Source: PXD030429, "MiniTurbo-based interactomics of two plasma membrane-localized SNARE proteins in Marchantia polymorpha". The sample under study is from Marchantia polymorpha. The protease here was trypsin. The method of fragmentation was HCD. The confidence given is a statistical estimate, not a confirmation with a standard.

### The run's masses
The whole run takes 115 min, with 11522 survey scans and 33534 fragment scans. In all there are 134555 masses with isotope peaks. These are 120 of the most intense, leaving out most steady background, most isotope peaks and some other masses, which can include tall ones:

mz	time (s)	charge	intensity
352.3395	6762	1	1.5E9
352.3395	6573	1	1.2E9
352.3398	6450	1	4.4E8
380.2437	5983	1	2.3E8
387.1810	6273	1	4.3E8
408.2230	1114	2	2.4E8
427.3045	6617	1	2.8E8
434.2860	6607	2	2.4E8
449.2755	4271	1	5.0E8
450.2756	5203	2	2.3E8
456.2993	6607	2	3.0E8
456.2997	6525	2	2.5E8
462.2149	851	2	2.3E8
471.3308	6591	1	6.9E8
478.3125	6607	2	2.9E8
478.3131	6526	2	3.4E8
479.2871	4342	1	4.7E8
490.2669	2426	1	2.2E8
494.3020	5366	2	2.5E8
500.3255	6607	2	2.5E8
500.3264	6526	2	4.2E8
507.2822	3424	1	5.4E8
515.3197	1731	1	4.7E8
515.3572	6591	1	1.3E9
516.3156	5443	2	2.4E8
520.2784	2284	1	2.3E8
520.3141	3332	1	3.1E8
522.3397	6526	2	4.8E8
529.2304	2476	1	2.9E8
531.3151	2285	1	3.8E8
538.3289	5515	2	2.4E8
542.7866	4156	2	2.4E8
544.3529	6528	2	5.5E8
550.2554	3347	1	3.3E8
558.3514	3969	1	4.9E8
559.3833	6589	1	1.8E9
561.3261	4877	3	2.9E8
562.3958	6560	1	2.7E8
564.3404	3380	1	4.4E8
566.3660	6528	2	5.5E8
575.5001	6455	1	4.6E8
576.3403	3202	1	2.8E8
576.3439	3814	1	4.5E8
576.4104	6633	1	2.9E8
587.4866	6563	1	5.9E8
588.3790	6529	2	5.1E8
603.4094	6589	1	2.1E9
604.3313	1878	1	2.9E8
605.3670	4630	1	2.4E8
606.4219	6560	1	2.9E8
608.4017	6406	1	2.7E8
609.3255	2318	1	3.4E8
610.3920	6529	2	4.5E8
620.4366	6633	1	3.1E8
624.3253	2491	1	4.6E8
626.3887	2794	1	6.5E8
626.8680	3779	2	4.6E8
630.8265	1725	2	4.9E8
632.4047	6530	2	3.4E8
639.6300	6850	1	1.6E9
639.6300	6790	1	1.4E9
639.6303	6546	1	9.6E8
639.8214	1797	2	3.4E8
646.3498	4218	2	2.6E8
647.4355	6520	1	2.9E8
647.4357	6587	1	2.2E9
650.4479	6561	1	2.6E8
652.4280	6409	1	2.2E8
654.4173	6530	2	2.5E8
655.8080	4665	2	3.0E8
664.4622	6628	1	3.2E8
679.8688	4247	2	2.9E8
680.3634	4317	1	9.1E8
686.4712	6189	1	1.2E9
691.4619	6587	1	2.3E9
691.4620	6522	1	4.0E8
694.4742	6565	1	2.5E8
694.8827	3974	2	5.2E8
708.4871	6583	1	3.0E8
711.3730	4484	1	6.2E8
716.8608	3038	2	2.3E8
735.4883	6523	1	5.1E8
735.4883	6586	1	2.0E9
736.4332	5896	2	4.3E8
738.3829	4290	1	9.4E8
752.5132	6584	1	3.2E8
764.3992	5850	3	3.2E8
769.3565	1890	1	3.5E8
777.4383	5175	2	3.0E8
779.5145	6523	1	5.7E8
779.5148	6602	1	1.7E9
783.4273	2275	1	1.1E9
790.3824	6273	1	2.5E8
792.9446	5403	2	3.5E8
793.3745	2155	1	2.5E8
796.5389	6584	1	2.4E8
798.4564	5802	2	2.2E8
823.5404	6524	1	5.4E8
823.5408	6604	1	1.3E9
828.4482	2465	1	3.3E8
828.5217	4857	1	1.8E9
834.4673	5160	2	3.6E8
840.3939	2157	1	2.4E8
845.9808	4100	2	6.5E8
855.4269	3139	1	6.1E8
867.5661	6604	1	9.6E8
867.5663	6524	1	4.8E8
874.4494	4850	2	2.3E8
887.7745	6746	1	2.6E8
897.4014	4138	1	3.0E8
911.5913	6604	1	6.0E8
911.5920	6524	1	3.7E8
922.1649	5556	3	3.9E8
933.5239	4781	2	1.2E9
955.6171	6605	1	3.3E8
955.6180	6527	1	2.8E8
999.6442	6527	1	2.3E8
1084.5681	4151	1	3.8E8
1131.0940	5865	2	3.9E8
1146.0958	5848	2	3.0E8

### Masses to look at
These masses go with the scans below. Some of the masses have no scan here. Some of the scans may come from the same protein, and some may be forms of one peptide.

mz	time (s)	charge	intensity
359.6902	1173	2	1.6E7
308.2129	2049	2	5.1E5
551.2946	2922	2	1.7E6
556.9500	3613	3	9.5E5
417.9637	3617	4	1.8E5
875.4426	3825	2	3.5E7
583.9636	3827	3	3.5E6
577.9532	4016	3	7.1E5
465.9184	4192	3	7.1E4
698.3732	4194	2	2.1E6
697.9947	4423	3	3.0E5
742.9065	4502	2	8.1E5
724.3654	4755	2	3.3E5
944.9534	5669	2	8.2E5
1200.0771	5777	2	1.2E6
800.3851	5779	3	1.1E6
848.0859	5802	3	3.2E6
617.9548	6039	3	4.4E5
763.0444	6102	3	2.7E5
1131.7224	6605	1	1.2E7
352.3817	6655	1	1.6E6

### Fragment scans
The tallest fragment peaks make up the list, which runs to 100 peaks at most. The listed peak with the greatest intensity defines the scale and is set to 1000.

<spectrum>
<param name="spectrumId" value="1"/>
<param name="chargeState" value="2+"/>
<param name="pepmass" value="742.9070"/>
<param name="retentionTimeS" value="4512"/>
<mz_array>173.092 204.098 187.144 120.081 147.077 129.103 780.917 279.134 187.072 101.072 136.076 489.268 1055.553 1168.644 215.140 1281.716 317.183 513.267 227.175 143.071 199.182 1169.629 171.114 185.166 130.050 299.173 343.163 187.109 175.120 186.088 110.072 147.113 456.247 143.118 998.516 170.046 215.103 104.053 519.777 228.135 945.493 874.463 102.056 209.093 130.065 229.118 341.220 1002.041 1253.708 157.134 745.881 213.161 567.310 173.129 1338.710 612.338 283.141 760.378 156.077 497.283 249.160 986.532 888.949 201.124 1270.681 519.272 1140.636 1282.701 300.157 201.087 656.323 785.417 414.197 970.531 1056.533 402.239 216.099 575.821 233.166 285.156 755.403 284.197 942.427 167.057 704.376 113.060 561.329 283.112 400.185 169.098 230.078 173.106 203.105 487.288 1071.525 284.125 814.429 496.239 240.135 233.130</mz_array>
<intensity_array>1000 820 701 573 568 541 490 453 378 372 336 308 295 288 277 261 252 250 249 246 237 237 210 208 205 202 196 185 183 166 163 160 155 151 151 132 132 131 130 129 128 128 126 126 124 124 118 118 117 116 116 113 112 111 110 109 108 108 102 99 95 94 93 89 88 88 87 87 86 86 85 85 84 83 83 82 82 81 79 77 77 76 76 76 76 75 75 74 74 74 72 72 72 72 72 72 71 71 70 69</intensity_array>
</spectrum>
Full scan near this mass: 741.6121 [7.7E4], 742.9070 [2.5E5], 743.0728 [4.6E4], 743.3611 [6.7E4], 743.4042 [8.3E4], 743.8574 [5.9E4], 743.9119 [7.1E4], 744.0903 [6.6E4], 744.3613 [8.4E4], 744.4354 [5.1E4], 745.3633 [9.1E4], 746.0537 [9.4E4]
Assignment: TILGREDGGVGLLGQ
ID confidence: 99%
From: asparagine--tRNA ligase (AXG93_285s1040, A0A176VRX9)
Matched peaks:
y(1) 147.077
y(2) 204.098
y(3) 317.183
y(5) 487.288
y(13) 1270.681
b(2) 215.140
b(7) 785.417
b(11) 1055.553
b(12) 1168.644
b(13) 1281.716
y(1)-NH3 130.050
y(2)-H2O 186.088
y(2)-NH3 187.072
y(3)-H2O 299.173
y(3)-NH3 300.157
b(11)-H2O 2+ 519.272
b(12)-H2O 2+ 575.821
a(2) 187.144
a(12) 1140.636
internal-DGG 230.078
internal-ILG 284.197
internal-GLLG 341.220
Imm-Q 101.072
Imm-E 102.056

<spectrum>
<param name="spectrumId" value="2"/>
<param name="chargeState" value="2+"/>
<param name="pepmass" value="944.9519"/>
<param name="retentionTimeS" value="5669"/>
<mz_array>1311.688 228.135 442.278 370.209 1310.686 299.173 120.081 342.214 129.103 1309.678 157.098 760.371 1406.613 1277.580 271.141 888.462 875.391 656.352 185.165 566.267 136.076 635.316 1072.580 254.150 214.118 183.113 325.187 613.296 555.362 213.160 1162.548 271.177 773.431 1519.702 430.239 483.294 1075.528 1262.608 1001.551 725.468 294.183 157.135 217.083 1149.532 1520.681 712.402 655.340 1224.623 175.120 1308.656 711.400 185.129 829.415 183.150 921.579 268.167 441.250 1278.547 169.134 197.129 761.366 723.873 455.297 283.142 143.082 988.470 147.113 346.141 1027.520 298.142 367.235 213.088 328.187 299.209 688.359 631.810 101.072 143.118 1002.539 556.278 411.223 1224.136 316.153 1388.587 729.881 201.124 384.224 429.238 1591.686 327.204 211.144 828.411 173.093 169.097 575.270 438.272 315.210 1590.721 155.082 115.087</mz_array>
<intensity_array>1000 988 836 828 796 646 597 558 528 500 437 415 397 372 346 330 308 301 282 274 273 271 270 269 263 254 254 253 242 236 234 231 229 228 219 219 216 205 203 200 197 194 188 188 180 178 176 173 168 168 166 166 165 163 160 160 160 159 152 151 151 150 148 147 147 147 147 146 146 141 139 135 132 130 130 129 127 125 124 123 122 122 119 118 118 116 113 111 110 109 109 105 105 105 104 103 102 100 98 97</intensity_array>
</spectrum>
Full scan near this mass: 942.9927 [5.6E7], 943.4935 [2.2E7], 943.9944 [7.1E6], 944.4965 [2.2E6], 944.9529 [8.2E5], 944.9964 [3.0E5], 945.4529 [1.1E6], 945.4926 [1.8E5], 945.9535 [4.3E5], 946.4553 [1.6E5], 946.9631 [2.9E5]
Assignment: GVAAAIEDSSIDFGDFFK
ID confidence: 99%
From: CpSecY (Mp_1g15830, A0AAF6AQL7)
Matched peaks:
y(1) 147.113
y(2) 294.183
y(3) 441.250
y(4) 556.278
y(5) 613.296
y(6) 760.371
y(7) 875.391
y(8) 988.470
y(9) 1075.528
y(10) 1162.548
y(11) 1277.580
y(12) 1406.613
y(13) 1519.702
y(14) 1590.721
b(2) 157.098
b(3) 228.135
b(4) 299.173
b(5) 370.209
b(6) 483.294
y(12)-H2O 1388.587
a(2) 129.103
a(4) 271.177
a(5) 342.214
a(6) 455.297
internal-AAA 214.118
internal-SID-H2O 298.142
internal-SID 316.153
internal-AAAI 327.204
Imm-F 120.081

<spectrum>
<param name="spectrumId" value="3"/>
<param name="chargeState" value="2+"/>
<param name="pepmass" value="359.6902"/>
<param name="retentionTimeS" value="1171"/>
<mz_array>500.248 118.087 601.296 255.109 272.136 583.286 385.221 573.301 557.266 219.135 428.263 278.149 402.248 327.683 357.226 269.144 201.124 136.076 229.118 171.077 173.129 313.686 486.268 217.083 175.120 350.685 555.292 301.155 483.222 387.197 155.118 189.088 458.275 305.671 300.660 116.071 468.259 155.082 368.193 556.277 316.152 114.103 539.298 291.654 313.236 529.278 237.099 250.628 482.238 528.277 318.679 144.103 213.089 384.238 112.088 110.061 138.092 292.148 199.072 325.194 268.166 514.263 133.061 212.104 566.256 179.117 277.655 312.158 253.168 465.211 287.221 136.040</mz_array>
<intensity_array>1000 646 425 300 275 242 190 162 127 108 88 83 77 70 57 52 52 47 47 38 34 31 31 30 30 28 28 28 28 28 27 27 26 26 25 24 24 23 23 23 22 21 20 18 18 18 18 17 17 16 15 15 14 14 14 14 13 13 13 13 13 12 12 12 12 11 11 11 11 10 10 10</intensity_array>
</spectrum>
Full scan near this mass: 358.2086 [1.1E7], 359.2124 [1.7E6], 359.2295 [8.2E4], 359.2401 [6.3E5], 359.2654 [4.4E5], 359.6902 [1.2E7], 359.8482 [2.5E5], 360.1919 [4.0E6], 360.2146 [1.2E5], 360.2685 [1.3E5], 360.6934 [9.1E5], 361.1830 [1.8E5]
Assignment: unidentified

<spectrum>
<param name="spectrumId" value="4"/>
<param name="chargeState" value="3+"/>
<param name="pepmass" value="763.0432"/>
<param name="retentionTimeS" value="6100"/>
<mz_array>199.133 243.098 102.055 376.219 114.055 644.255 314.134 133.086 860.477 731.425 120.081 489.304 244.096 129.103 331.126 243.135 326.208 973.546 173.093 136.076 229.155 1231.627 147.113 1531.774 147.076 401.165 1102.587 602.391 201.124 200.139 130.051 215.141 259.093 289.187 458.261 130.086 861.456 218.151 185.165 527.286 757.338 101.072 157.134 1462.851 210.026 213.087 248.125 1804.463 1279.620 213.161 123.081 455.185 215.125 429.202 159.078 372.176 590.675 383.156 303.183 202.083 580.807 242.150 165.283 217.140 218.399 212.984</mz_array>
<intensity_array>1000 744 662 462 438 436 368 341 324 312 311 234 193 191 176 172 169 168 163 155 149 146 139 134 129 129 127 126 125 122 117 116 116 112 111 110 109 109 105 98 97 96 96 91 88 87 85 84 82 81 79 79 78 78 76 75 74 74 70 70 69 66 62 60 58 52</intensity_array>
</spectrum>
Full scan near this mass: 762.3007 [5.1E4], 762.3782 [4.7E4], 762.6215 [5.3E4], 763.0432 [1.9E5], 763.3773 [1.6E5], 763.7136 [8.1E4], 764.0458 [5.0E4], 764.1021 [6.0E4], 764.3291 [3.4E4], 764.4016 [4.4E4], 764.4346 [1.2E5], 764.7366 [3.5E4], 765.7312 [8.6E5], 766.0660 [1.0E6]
Assignment: (+42.01)-AEASNEIADLEELEELLSAAK
ID confidence: 99%
From: Calcyclin-binding protein (AXG93_1593s1530, A0A176WMU5)
Matched peaks:
y(1) 147.113
y(2) 218.151
y(3) 289.187
y(4) 376.219
y(5) 489.304
y(6) 602.391
y(7) 731.425
y(8) 860.477
y(9) 973.546
y(10) 1102.587
y(11) 1231.627
b(1) 114.055
b(2) 243.098
b(3) 314.134
b(4) 401.165
b(6) 644.255
b(7) 757.338
y(1)-H2O 129.103
y(1)-NH3 130.086
y(2)-H2O 200.139
y(2)-NH3 201.124
b(4)-H2O 383.156
internal-AS 159.078
internal-SN 202.083
internal-EI-CO 215.141
internal-EI 243.135
internal-EE 259.093
internal-SNE 331.126
internal-LEE 372.176
Imm-E 102.055

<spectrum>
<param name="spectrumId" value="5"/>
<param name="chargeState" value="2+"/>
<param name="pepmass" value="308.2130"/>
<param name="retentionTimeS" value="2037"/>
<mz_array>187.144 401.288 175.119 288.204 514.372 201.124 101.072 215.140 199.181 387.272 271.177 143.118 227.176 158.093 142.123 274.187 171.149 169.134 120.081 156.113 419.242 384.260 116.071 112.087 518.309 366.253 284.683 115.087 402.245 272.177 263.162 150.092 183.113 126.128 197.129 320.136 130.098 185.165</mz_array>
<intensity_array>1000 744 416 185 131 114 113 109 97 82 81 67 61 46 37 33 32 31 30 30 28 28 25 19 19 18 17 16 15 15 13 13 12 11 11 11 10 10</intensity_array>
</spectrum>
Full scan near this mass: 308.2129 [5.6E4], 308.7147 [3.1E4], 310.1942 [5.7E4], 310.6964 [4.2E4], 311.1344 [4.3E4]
Assignment: unidentified

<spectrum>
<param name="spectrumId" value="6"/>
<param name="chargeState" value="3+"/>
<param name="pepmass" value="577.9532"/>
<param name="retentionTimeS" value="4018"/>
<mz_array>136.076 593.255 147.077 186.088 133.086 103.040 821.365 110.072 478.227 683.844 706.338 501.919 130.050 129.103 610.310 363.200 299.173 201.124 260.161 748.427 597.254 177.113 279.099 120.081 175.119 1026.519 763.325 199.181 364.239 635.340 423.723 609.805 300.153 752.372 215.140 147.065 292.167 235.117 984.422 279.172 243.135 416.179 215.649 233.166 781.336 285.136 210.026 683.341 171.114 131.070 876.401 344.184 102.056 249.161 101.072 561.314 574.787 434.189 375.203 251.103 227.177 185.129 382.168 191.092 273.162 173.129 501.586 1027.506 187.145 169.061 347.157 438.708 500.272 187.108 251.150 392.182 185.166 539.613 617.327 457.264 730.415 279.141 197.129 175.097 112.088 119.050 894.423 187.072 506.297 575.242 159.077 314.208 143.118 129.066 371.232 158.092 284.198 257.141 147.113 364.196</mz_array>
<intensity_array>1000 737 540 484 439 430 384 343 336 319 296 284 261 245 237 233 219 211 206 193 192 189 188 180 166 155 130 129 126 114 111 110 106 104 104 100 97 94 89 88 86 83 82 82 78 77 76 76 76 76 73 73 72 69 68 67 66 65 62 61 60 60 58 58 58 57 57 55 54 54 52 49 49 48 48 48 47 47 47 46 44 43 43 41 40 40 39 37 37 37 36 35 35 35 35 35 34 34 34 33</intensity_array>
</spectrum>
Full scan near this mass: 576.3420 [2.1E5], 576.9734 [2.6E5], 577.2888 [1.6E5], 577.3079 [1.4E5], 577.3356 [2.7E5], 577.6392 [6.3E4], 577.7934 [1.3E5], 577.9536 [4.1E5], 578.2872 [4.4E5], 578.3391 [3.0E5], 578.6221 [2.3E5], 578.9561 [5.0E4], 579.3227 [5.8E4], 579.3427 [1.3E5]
Assignment: YKTIEIYDIDDSTR
ID confidence: 99%
From: CpSecY (Mp_1g15830, A0AAF6AQL7)
Matched peaks:
y(1) 175.119
y(3) 363.200
y(4) 478.227
y(5) 593.255
y(6) 706.338
y(7) 821.365
y(8) 984.422
b(2) 292.167
b(4) 506.297
b(5) 635.340
b(6) 748.427
b(8) 1026.519
y(1)-NH3 158.092
y(5)-H2O 575.242
b(3)-H2O 375.203
b(5)-H2O 617.327
b(6)-H2O 730.415
internal-TIE 344.184
internal-IYD 392.182
internal-TIEI 457.264
Imm-E 102.056
Imm-R-NH3 112.088
Imm-Y 136.076

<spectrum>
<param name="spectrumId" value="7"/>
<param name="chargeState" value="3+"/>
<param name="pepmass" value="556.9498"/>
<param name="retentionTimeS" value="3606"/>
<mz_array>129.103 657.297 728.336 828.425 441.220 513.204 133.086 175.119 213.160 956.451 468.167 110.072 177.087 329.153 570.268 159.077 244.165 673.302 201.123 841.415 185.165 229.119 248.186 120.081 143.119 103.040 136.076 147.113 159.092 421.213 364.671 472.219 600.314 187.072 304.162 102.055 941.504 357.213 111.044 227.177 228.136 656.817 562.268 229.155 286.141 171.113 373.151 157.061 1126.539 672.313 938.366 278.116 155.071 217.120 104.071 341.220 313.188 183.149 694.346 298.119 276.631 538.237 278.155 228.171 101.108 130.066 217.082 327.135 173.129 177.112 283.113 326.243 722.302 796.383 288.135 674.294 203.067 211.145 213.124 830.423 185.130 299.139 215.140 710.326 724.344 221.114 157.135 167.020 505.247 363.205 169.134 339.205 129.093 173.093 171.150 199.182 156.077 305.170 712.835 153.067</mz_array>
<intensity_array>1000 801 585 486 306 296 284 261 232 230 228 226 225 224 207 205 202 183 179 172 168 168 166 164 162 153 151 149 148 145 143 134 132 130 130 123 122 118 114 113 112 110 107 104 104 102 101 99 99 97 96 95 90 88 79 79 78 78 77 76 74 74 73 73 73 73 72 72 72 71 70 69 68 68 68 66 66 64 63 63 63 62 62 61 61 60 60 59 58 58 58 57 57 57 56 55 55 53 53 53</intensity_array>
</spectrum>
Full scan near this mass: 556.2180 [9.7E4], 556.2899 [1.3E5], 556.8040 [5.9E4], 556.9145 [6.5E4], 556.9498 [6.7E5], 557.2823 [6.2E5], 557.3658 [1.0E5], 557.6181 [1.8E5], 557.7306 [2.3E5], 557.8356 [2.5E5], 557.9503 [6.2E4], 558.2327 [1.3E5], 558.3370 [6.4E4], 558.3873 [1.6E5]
Assignment: KVEWGIDLASEHER
ID confidence: 99%
From: asparagine--tRNA ligase (AXG93_285s1040, A0A176VRX9)
Matched peaks:
y(1) 175.119
y(2) 304.162
y(3) 441.220
y(3) 2+ 221.114
y(4) 570.268
y(5) 657.297
y(5) 2+ 329.153
y(6) 728.336
y(6) 2+ 364.671
y(7) 841.415
y(7) 2+ 421.213
y(8) 956.451
y(10) 1126.539
y(11) 2+ 656.817
b(2) 228.171
b(3) 357.213
b(5) 600.314
b(7) 828.425
b(8) 941.504
y(4)-H2O 2+ 276.631
y(6)-H2O 710.326
y(12)-NH3 2+ 712.835
b(2)-NH3 211.145
b(3)-H2O 339.205
a(1) 101.108
internal-GID 286.141
internal-EWG 373.151
internal-VEWG 472.219
Imm-E 102.055
Imm-H 110.072
Imm-W 159.092

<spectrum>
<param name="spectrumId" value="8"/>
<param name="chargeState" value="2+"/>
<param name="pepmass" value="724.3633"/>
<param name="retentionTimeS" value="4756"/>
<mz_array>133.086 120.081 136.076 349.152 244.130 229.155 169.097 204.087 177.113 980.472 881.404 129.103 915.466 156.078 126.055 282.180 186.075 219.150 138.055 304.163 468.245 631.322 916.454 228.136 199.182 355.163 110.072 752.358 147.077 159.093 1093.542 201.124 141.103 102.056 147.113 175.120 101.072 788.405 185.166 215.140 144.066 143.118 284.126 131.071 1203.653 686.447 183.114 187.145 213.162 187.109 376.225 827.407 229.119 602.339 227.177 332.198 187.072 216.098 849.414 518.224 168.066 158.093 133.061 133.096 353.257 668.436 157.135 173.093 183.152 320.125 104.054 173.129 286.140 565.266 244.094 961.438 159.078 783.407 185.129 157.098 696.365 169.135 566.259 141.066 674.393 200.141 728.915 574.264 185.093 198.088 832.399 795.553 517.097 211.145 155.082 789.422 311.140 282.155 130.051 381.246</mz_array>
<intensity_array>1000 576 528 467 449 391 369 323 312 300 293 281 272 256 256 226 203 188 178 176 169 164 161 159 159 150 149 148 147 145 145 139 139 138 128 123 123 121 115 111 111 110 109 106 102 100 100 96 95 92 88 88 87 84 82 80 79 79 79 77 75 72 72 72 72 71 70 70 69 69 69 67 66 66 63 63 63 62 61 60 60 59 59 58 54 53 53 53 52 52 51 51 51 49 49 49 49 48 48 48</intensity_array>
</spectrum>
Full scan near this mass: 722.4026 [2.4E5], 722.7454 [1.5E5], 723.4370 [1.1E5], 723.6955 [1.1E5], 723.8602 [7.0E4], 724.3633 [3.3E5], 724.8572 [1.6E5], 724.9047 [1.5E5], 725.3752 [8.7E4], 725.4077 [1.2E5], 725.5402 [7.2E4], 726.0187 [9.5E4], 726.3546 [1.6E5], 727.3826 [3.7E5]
Assignment: ADPALVESVFDER
ID confidence: 90%
From: Uncharacterized protein (AXG93_593s1060, A0A176WP85)
Matched peaks:
y(1) 175.120
y(2) 304.163
y(4) 566.259
y(6) 752.358
y(7) 881.404
y(8) 980.472
y(11) 2+ 631.322
b(2) 187.072
b(3) 284.126
b(4) 355.163
b(5) 468.245
b(7) 696.365
y(1)-NH3 158.093
a(2) 159.078
Imm-E 102.056
Imm-F 120.081

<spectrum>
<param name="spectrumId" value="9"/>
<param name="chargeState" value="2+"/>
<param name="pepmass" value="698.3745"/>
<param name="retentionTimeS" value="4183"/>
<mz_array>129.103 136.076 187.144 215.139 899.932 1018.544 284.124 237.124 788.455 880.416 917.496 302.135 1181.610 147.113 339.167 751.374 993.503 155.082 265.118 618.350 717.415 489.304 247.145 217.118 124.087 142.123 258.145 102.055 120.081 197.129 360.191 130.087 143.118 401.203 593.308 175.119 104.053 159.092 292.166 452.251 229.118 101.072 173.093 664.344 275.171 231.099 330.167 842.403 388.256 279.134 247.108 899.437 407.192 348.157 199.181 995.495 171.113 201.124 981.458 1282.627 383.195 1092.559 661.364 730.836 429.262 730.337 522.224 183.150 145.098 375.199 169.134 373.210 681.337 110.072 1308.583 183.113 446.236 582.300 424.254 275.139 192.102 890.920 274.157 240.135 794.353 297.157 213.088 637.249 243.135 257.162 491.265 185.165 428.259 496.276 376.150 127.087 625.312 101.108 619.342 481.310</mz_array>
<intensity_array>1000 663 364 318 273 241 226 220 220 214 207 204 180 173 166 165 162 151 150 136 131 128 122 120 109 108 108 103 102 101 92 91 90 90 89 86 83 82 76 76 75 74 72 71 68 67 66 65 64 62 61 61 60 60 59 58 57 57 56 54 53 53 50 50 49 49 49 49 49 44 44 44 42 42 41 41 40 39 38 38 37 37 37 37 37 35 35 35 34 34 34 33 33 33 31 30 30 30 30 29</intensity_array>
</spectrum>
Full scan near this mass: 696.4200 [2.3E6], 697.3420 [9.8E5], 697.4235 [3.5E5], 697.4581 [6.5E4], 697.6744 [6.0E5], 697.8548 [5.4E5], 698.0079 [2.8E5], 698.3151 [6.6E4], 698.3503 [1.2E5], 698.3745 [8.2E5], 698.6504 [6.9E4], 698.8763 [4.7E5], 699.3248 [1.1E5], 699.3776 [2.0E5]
Assignment: ITYTEAVETLQK
ID confidence: 99%
From: asparagine--tRNA ligase (AXG93_285s1040, A0A176VRX9)
Matched peaks:
y(1) 147.113
y(2) 275.171
y(3) 388.256
y(4) 489.304
y(5) 618.350
y(6) 717.415
y(7) 788.455
y(8) 917.496
y(9) 1018.544
y(10) 1181.610
b(2) 215.139
y(1)-H2O 129.103
y(1)-NH3 130.087
y(2)-H2O 257.162
y(2)-NH3 258.145
y(10)-H2O 2+ 582.300
b(2)-H2O 197.129
b(3)-H2O 360.191
a(2) 187.144
internal-VET 330.167
Imm-Q 101.072
Imm-K 101.108
Imm-E 102.055
Imm-Y 136.076
Probable co-eluting peptide: ATEVLESAFAAER, 2+, precursor 697.35. Ions: b(2) 173.093, y(1) 175.119, b(3) 302.135, y(3) 375.199, b(4) 401.203, y(4) 446.236, y(5) 593.308, y(6) 664.344, y(7) 751.374, y(8) 880.416, y(9) 993.503

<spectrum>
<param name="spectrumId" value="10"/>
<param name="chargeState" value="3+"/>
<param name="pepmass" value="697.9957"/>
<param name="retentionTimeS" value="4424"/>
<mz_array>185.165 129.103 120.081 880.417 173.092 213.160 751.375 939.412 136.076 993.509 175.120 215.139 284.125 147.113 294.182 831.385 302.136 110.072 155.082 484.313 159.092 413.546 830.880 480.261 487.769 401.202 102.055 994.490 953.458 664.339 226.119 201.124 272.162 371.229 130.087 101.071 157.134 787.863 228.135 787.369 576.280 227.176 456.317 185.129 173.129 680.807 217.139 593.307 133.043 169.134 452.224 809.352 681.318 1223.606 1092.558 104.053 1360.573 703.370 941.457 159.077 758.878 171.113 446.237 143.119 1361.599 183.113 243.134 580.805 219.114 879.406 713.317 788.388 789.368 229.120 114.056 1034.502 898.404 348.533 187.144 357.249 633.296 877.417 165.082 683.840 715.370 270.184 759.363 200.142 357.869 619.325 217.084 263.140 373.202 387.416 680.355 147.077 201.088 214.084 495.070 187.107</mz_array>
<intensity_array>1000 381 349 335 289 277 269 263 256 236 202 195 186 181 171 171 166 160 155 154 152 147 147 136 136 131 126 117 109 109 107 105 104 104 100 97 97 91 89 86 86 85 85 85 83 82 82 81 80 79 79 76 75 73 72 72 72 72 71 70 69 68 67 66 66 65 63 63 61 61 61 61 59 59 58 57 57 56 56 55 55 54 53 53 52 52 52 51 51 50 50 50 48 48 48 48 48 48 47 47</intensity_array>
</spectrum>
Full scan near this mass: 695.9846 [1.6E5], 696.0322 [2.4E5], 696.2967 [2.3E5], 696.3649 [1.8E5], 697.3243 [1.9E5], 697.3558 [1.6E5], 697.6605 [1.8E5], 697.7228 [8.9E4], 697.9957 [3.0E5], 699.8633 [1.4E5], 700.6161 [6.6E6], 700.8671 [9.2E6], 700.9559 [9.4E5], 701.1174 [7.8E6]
Assignment: IVGC(+57.02)SGGVGEDEHDVVWFK selected as M+2
ID confidence: 90%
From: Uncharacterized protein (AXG93_593s1060, A0A176WP85)
Matched peaks:
y(1) 147.113
y(2) 294.182
y(3) 480.261
y(11) 2+ 680.807
y(15) 2+ 830.880
y(17) 2+ 939.412
b(2) 213.160
b(3) 270.184
b(9) 787.369
y(1)-H2O 129.103
y(1)-NH3 130.087
b(10)-H2O 898.404
a(2) 185.165
Imm-E 102.055
Imm-H 110.072
Imm-F 120.081
Imm-C(cam) 133.043
Imm-W 159.092
y(15) 2+ iso1 831.385

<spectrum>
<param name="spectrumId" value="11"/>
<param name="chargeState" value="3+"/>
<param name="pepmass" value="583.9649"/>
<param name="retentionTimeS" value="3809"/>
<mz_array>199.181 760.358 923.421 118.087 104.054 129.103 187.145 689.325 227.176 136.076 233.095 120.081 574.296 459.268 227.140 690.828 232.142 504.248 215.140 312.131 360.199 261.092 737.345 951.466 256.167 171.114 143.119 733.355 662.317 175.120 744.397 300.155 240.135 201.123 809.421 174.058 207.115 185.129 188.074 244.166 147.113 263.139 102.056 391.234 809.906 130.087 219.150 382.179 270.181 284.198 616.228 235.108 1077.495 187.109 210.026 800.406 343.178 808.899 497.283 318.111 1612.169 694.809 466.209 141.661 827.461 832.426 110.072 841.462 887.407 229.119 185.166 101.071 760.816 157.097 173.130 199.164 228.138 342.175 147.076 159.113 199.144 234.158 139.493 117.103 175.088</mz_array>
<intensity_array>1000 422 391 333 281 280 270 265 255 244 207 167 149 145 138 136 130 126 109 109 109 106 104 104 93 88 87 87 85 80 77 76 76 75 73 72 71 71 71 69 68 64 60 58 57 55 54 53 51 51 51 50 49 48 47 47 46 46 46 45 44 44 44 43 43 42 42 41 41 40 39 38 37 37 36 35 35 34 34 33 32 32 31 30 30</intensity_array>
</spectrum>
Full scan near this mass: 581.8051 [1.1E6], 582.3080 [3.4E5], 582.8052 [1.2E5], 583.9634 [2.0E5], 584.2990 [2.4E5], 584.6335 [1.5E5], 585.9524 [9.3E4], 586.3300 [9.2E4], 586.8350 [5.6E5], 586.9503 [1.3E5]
Assignment: MEGLEVEKVASAPMEK selected as M+2
ID confidence: 90%
From: asparagine--tRNA ligase (AXG93_285s1040, A0A176VRX9)
Matched peaks:
y(1) 147.113
y(4) 504.248
y(6) 662.317
y(7) 733.355
y(8) 832.426
y(14) 2+ 744.397
b(2) 261.092
b(3) 318.111
y(1)-H2O 129.103
y(1)-NH3 130.087
y(15)-NH3 2+ 800.406
a(2) 233.095
Imm-E 102.056
Imm-M 104.054

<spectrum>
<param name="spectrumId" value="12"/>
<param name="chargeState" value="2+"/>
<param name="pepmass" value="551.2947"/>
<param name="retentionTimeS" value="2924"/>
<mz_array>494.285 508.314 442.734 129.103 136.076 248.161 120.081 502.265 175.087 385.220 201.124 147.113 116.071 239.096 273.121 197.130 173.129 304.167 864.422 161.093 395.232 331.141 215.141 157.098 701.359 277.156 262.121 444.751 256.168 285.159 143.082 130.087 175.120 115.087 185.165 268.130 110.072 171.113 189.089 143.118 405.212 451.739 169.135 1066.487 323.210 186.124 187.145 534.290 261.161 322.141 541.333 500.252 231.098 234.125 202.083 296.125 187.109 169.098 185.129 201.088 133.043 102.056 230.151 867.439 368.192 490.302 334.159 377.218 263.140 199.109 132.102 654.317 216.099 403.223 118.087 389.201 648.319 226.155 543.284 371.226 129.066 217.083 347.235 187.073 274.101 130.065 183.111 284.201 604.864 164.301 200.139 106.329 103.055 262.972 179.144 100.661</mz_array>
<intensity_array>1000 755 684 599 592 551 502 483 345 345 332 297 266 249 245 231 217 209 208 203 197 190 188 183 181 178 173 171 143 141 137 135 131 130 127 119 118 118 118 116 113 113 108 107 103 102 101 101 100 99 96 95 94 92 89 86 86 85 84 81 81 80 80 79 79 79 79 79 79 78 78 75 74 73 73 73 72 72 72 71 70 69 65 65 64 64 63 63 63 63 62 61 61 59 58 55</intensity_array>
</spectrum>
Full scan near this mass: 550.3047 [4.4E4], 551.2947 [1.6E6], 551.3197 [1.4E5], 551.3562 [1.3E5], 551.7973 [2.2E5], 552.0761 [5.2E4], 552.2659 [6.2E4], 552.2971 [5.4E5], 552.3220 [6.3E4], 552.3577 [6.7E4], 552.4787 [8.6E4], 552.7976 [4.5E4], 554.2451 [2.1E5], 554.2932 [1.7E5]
Assignment: unknown

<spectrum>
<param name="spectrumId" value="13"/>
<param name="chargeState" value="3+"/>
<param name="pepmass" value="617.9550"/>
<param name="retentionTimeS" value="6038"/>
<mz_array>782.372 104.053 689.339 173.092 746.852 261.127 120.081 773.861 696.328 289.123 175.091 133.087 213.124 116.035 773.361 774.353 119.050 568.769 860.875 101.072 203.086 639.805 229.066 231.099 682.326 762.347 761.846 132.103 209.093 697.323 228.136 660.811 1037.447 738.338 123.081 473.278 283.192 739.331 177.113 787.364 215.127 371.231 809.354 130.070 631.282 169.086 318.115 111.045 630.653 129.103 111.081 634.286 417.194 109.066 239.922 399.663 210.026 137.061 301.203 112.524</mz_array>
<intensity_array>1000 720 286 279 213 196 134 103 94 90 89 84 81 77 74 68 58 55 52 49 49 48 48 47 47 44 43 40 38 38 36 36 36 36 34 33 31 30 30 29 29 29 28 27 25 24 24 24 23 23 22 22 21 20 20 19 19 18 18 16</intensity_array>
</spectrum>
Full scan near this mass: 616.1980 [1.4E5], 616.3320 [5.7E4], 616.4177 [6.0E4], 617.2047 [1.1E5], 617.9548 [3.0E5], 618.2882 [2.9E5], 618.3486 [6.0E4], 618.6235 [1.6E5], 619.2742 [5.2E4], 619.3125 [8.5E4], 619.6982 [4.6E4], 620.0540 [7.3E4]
Assignment: unidentified

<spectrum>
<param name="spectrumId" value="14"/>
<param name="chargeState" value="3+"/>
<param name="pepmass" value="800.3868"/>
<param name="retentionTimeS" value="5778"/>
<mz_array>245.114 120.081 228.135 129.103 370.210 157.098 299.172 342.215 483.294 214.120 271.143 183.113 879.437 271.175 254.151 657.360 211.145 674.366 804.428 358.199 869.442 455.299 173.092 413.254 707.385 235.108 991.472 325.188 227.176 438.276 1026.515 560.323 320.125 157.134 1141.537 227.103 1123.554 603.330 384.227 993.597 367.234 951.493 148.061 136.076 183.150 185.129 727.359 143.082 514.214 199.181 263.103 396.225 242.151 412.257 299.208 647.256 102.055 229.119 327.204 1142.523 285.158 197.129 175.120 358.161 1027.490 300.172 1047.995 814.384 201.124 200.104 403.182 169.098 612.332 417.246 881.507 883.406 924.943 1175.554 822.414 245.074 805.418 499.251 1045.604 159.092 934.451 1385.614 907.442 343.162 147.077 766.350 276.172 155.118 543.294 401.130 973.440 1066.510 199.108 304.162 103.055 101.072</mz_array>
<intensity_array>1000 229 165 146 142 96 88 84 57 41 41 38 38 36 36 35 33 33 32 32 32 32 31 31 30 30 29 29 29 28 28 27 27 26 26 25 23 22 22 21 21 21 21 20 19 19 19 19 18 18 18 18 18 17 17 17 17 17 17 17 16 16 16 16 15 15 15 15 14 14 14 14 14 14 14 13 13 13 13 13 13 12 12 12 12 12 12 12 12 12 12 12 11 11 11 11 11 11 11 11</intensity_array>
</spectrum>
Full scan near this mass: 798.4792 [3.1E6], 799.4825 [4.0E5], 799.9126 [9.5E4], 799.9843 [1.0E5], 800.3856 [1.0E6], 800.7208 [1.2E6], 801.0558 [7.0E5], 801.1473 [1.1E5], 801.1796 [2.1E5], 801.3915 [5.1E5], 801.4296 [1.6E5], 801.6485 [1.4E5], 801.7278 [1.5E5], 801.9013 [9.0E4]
Against scan 2, this peptide measures about 510.25 Da heavier. The peaks in common include that scan's b(2), b(3), b(4), b(5) and b(6). Shifted by that mass: that scan's y(1) to 657.360 (y(6) here), y(2) to 804.428 (y(7) here), y(3) to 951.493 (y(8) here), y(5) to 1123.554 (y(10) here).
Assignment: GVAAAIEDSSIDFGDFFKGNLPE
ID confidence: 99%
From: CpSecY (Mp_1g15830, A0AAF6AQL7)
Matched peaks:
y(1) 148.061
y(2) 245.114
y(3) 358.199
y(6) 657.360
y(7) 804.428
y(8) 951.493
y(10) 1123.554
b(2) 157.098
b(3) 228.135
b(4) 299.172
b(5) 370.210
b(6) 483.294
b(7) 612.332
b(8) 727.359
y(2)-H2O 227.103
a(2) 129.103
a(5) 342.215
a(6) 455.299
internal-AA 143.082
internal-AI-CO 157.134
internal-SI-H2O 183.113
internal-LP-CO 183.150
internal-AI 185.129
internal-SI 201.124
internal-LP 211.145
internal-AAA 214.120
internal-ID 229.119
internal-DF-CO 235.108
internal-VAA 242.151
internal-DF 263.103
internal-FK 276.172
internal-GNL 285.158
internal-DFG 320.125
internal-NLP 325.188
internal-AAAI 327.204
internal-IED 358.161
internal-DSSI 403.182
internal-KGNL 413.254
Imm-E 102.055
Imm-F 120.081

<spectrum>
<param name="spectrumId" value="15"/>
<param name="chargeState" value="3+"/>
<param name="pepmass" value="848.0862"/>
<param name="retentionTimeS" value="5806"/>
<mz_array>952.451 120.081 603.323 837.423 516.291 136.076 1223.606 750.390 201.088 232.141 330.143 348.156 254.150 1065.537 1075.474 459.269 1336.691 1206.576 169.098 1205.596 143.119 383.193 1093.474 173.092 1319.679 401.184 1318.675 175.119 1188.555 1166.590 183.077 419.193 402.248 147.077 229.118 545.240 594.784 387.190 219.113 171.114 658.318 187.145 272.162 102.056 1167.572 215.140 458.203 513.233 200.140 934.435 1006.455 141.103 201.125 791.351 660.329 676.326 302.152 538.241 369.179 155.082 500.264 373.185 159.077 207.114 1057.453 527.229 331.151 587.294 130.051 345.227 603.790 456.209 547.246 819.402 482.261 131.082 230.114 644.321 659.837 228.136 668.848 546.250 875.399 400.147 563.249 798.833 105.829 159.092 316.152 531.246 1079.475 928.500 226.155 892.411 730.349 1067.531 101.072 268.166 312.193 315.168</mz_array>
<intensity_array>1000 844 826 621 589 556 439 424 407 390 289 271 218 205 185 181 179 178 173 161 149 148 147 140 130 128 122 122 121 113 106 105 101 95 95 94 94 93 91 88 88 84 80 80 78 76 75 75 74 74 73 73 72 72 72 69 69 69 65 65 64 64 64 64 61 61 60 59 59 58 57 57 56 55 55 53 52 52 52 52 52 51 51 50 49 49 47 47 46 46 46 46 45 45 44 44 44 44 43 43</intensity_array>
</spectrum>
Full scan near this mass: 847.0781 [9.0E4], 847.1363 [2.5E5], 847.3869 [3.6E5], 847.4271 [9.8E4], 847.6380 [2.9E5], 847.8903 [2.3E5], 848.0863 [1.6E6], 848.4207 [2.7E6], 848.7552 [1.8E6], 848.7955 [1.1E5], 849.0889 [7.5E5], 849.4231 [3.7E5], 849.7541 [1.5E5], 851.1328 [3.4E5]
Assignment: EAFAGSLDTNSILGTLDSFSGGGIGR
ID confidence: 99%
From: CpSecY (Mp_1g15830, A0AAF6AQL7)
Matched peaks:
y(1) 175.119
y(2) 232.141
y(3) 345.227
y(4) 402.248
y(5) 459.269
y(6) 516.291
y(7) 603.323
y(8) 750.390
y(9) 837.423
y(10) 952.451
y(11) 1065.537
y(12) 1166.590
y(13) 1223.606
y(14) 1336.691
y(14) 2+ 668.848
b(2) 201.088
b(3) 348.156
b(4) 419.193
b(6) 563.249
b(7) 676.326
b(9) 892.411
b(10) 1006.455
b(11) 1093.474
b(12) 1206.576
y(10)-H2O 934.435
y(13)-H2O 1205.596
y(13)-NH3 2+ 603.790
y(14)-H2O 1318.675
y(14)-H2O 2+ 659.837
y(14)-NH3 2+ 660.329
b(2)-H2O 183.077
b(3)-H2O 330.143
b(4)-H2O 401.184
b(5)-H2O 458.203
b(6)-H2O 545.240
b(7)-H2O 658.318
b(11)-H2O 1075.474
b(12)-H2O 1188.555
a(1) 102.056
a(2) 173.092
internal-GT-CO 131.082
internal-LG-CO 143.119
internal-GT 159.077
internal-LG 171.114
internal-TL-CO 187.145
internal-SL 201.125
internal-TL 215.140
internal-AF 219.113
internal-GGI 228.136
internal-LD 229.118
internal-LGT-H2O 254.150
internal-LGT 272.162
internal-NSI 315.168
internal-SLD 316.152
internal-GTLD 387.190
Imm-F 120.081
y(14)-H2O iso1 1319.679

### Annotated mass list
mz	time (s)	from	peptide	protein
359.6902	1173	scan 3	unknown	-
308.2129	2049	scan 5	unknown	-
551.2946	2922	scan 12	unknown	-
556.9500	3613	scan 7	KVEWGIDLASEHER	asparagine--tRNA ligase (A0A176VRX9)
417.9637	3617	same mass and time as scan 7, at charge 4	KVEWGIDLASEHER	asparagine--tRNA ligase (A0A176VRX9)
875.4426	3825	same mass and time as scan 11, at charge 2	MEGLEVEKVASAPMEK selected as M+2	asparagine--tRNA ligase (A0A176VRX9)
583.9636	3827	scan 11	MEGLEVEKVASAPMEK selected as M+2	asparagine--tRNA ligase (A0A176VRX9)
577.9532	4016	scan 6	YKTIEIYDIDDSTR	CpSecY (A0AAF6AQL7)
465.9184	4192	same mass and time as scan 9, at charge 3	ITYTEAVETLQK	asparagine--tRNA ligase (A0A176VRX9)
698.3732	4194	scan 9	ITYTEAVETLQK	asparagine--tRNA ligase (A0A176VRX9)
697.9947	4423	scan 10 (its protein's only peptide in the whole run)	IVGC(+57.02)SGGVGEDEHDVVWFK selected as M+2	Uncharacterized protein (A0A176WP85) (rests on one peptide)
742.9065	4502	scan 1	TILGREDGGVGLLGQ	asparagine--tRNA ligase (A0A176VRX9)
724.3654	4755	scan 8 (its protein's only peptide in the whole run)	ADPALVESVFDER	Uncharacterized protein (A0A176WP85) (rests on one peptide)
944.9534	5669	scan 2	GVAAAIEDSSIDFGDFFK	CpSecY (A0AAF6AQL7)
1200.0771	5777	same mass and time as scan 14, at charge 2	GVAAAIEDSSIDFGDFFKGNLPE	CpSecY (A0AAF6AQL7)
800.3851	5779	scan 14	GVAAAIEDSSIDFGDFFKGNLPE	CpSecY (A0AAF6AQL7)
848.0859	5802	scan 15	EAFAGSLDTNSILGTLDSFSGGGIGR	CpSecY (A0AAF6AQL7)
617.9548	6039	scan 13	unknown	-
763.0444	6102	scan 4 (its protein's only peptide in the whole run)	(+42.01)-AEASNEIADLEELEELLSAAK	Calcyclin-binding protein (A0A176WMU5) (rests on one peptide)
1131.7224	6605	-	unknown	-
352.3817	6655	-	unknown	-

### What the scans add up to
- Scans 1, 7, 9 and 11: 4 peptides of asparagine--tRNA ligase (AXG93_285s1040, A0A176VRX9). These scans cover residues 13-28, 37-51, 405-416 and 425-438 of its 561 residues.
- Scans 2, 6, 14 and 15: 4 peptides of CpSecY (Mp_1g15830, A0AAF6AQL7). These scans cover residues 129-151, 177-202 and 547-560 of its 560 residues.
- Scans 8 and 10: 2 peptides of Uncharacterized protein (AXG93_593s1060, A0A176WP85). These scans cover residues 99-130 of its 161 residues.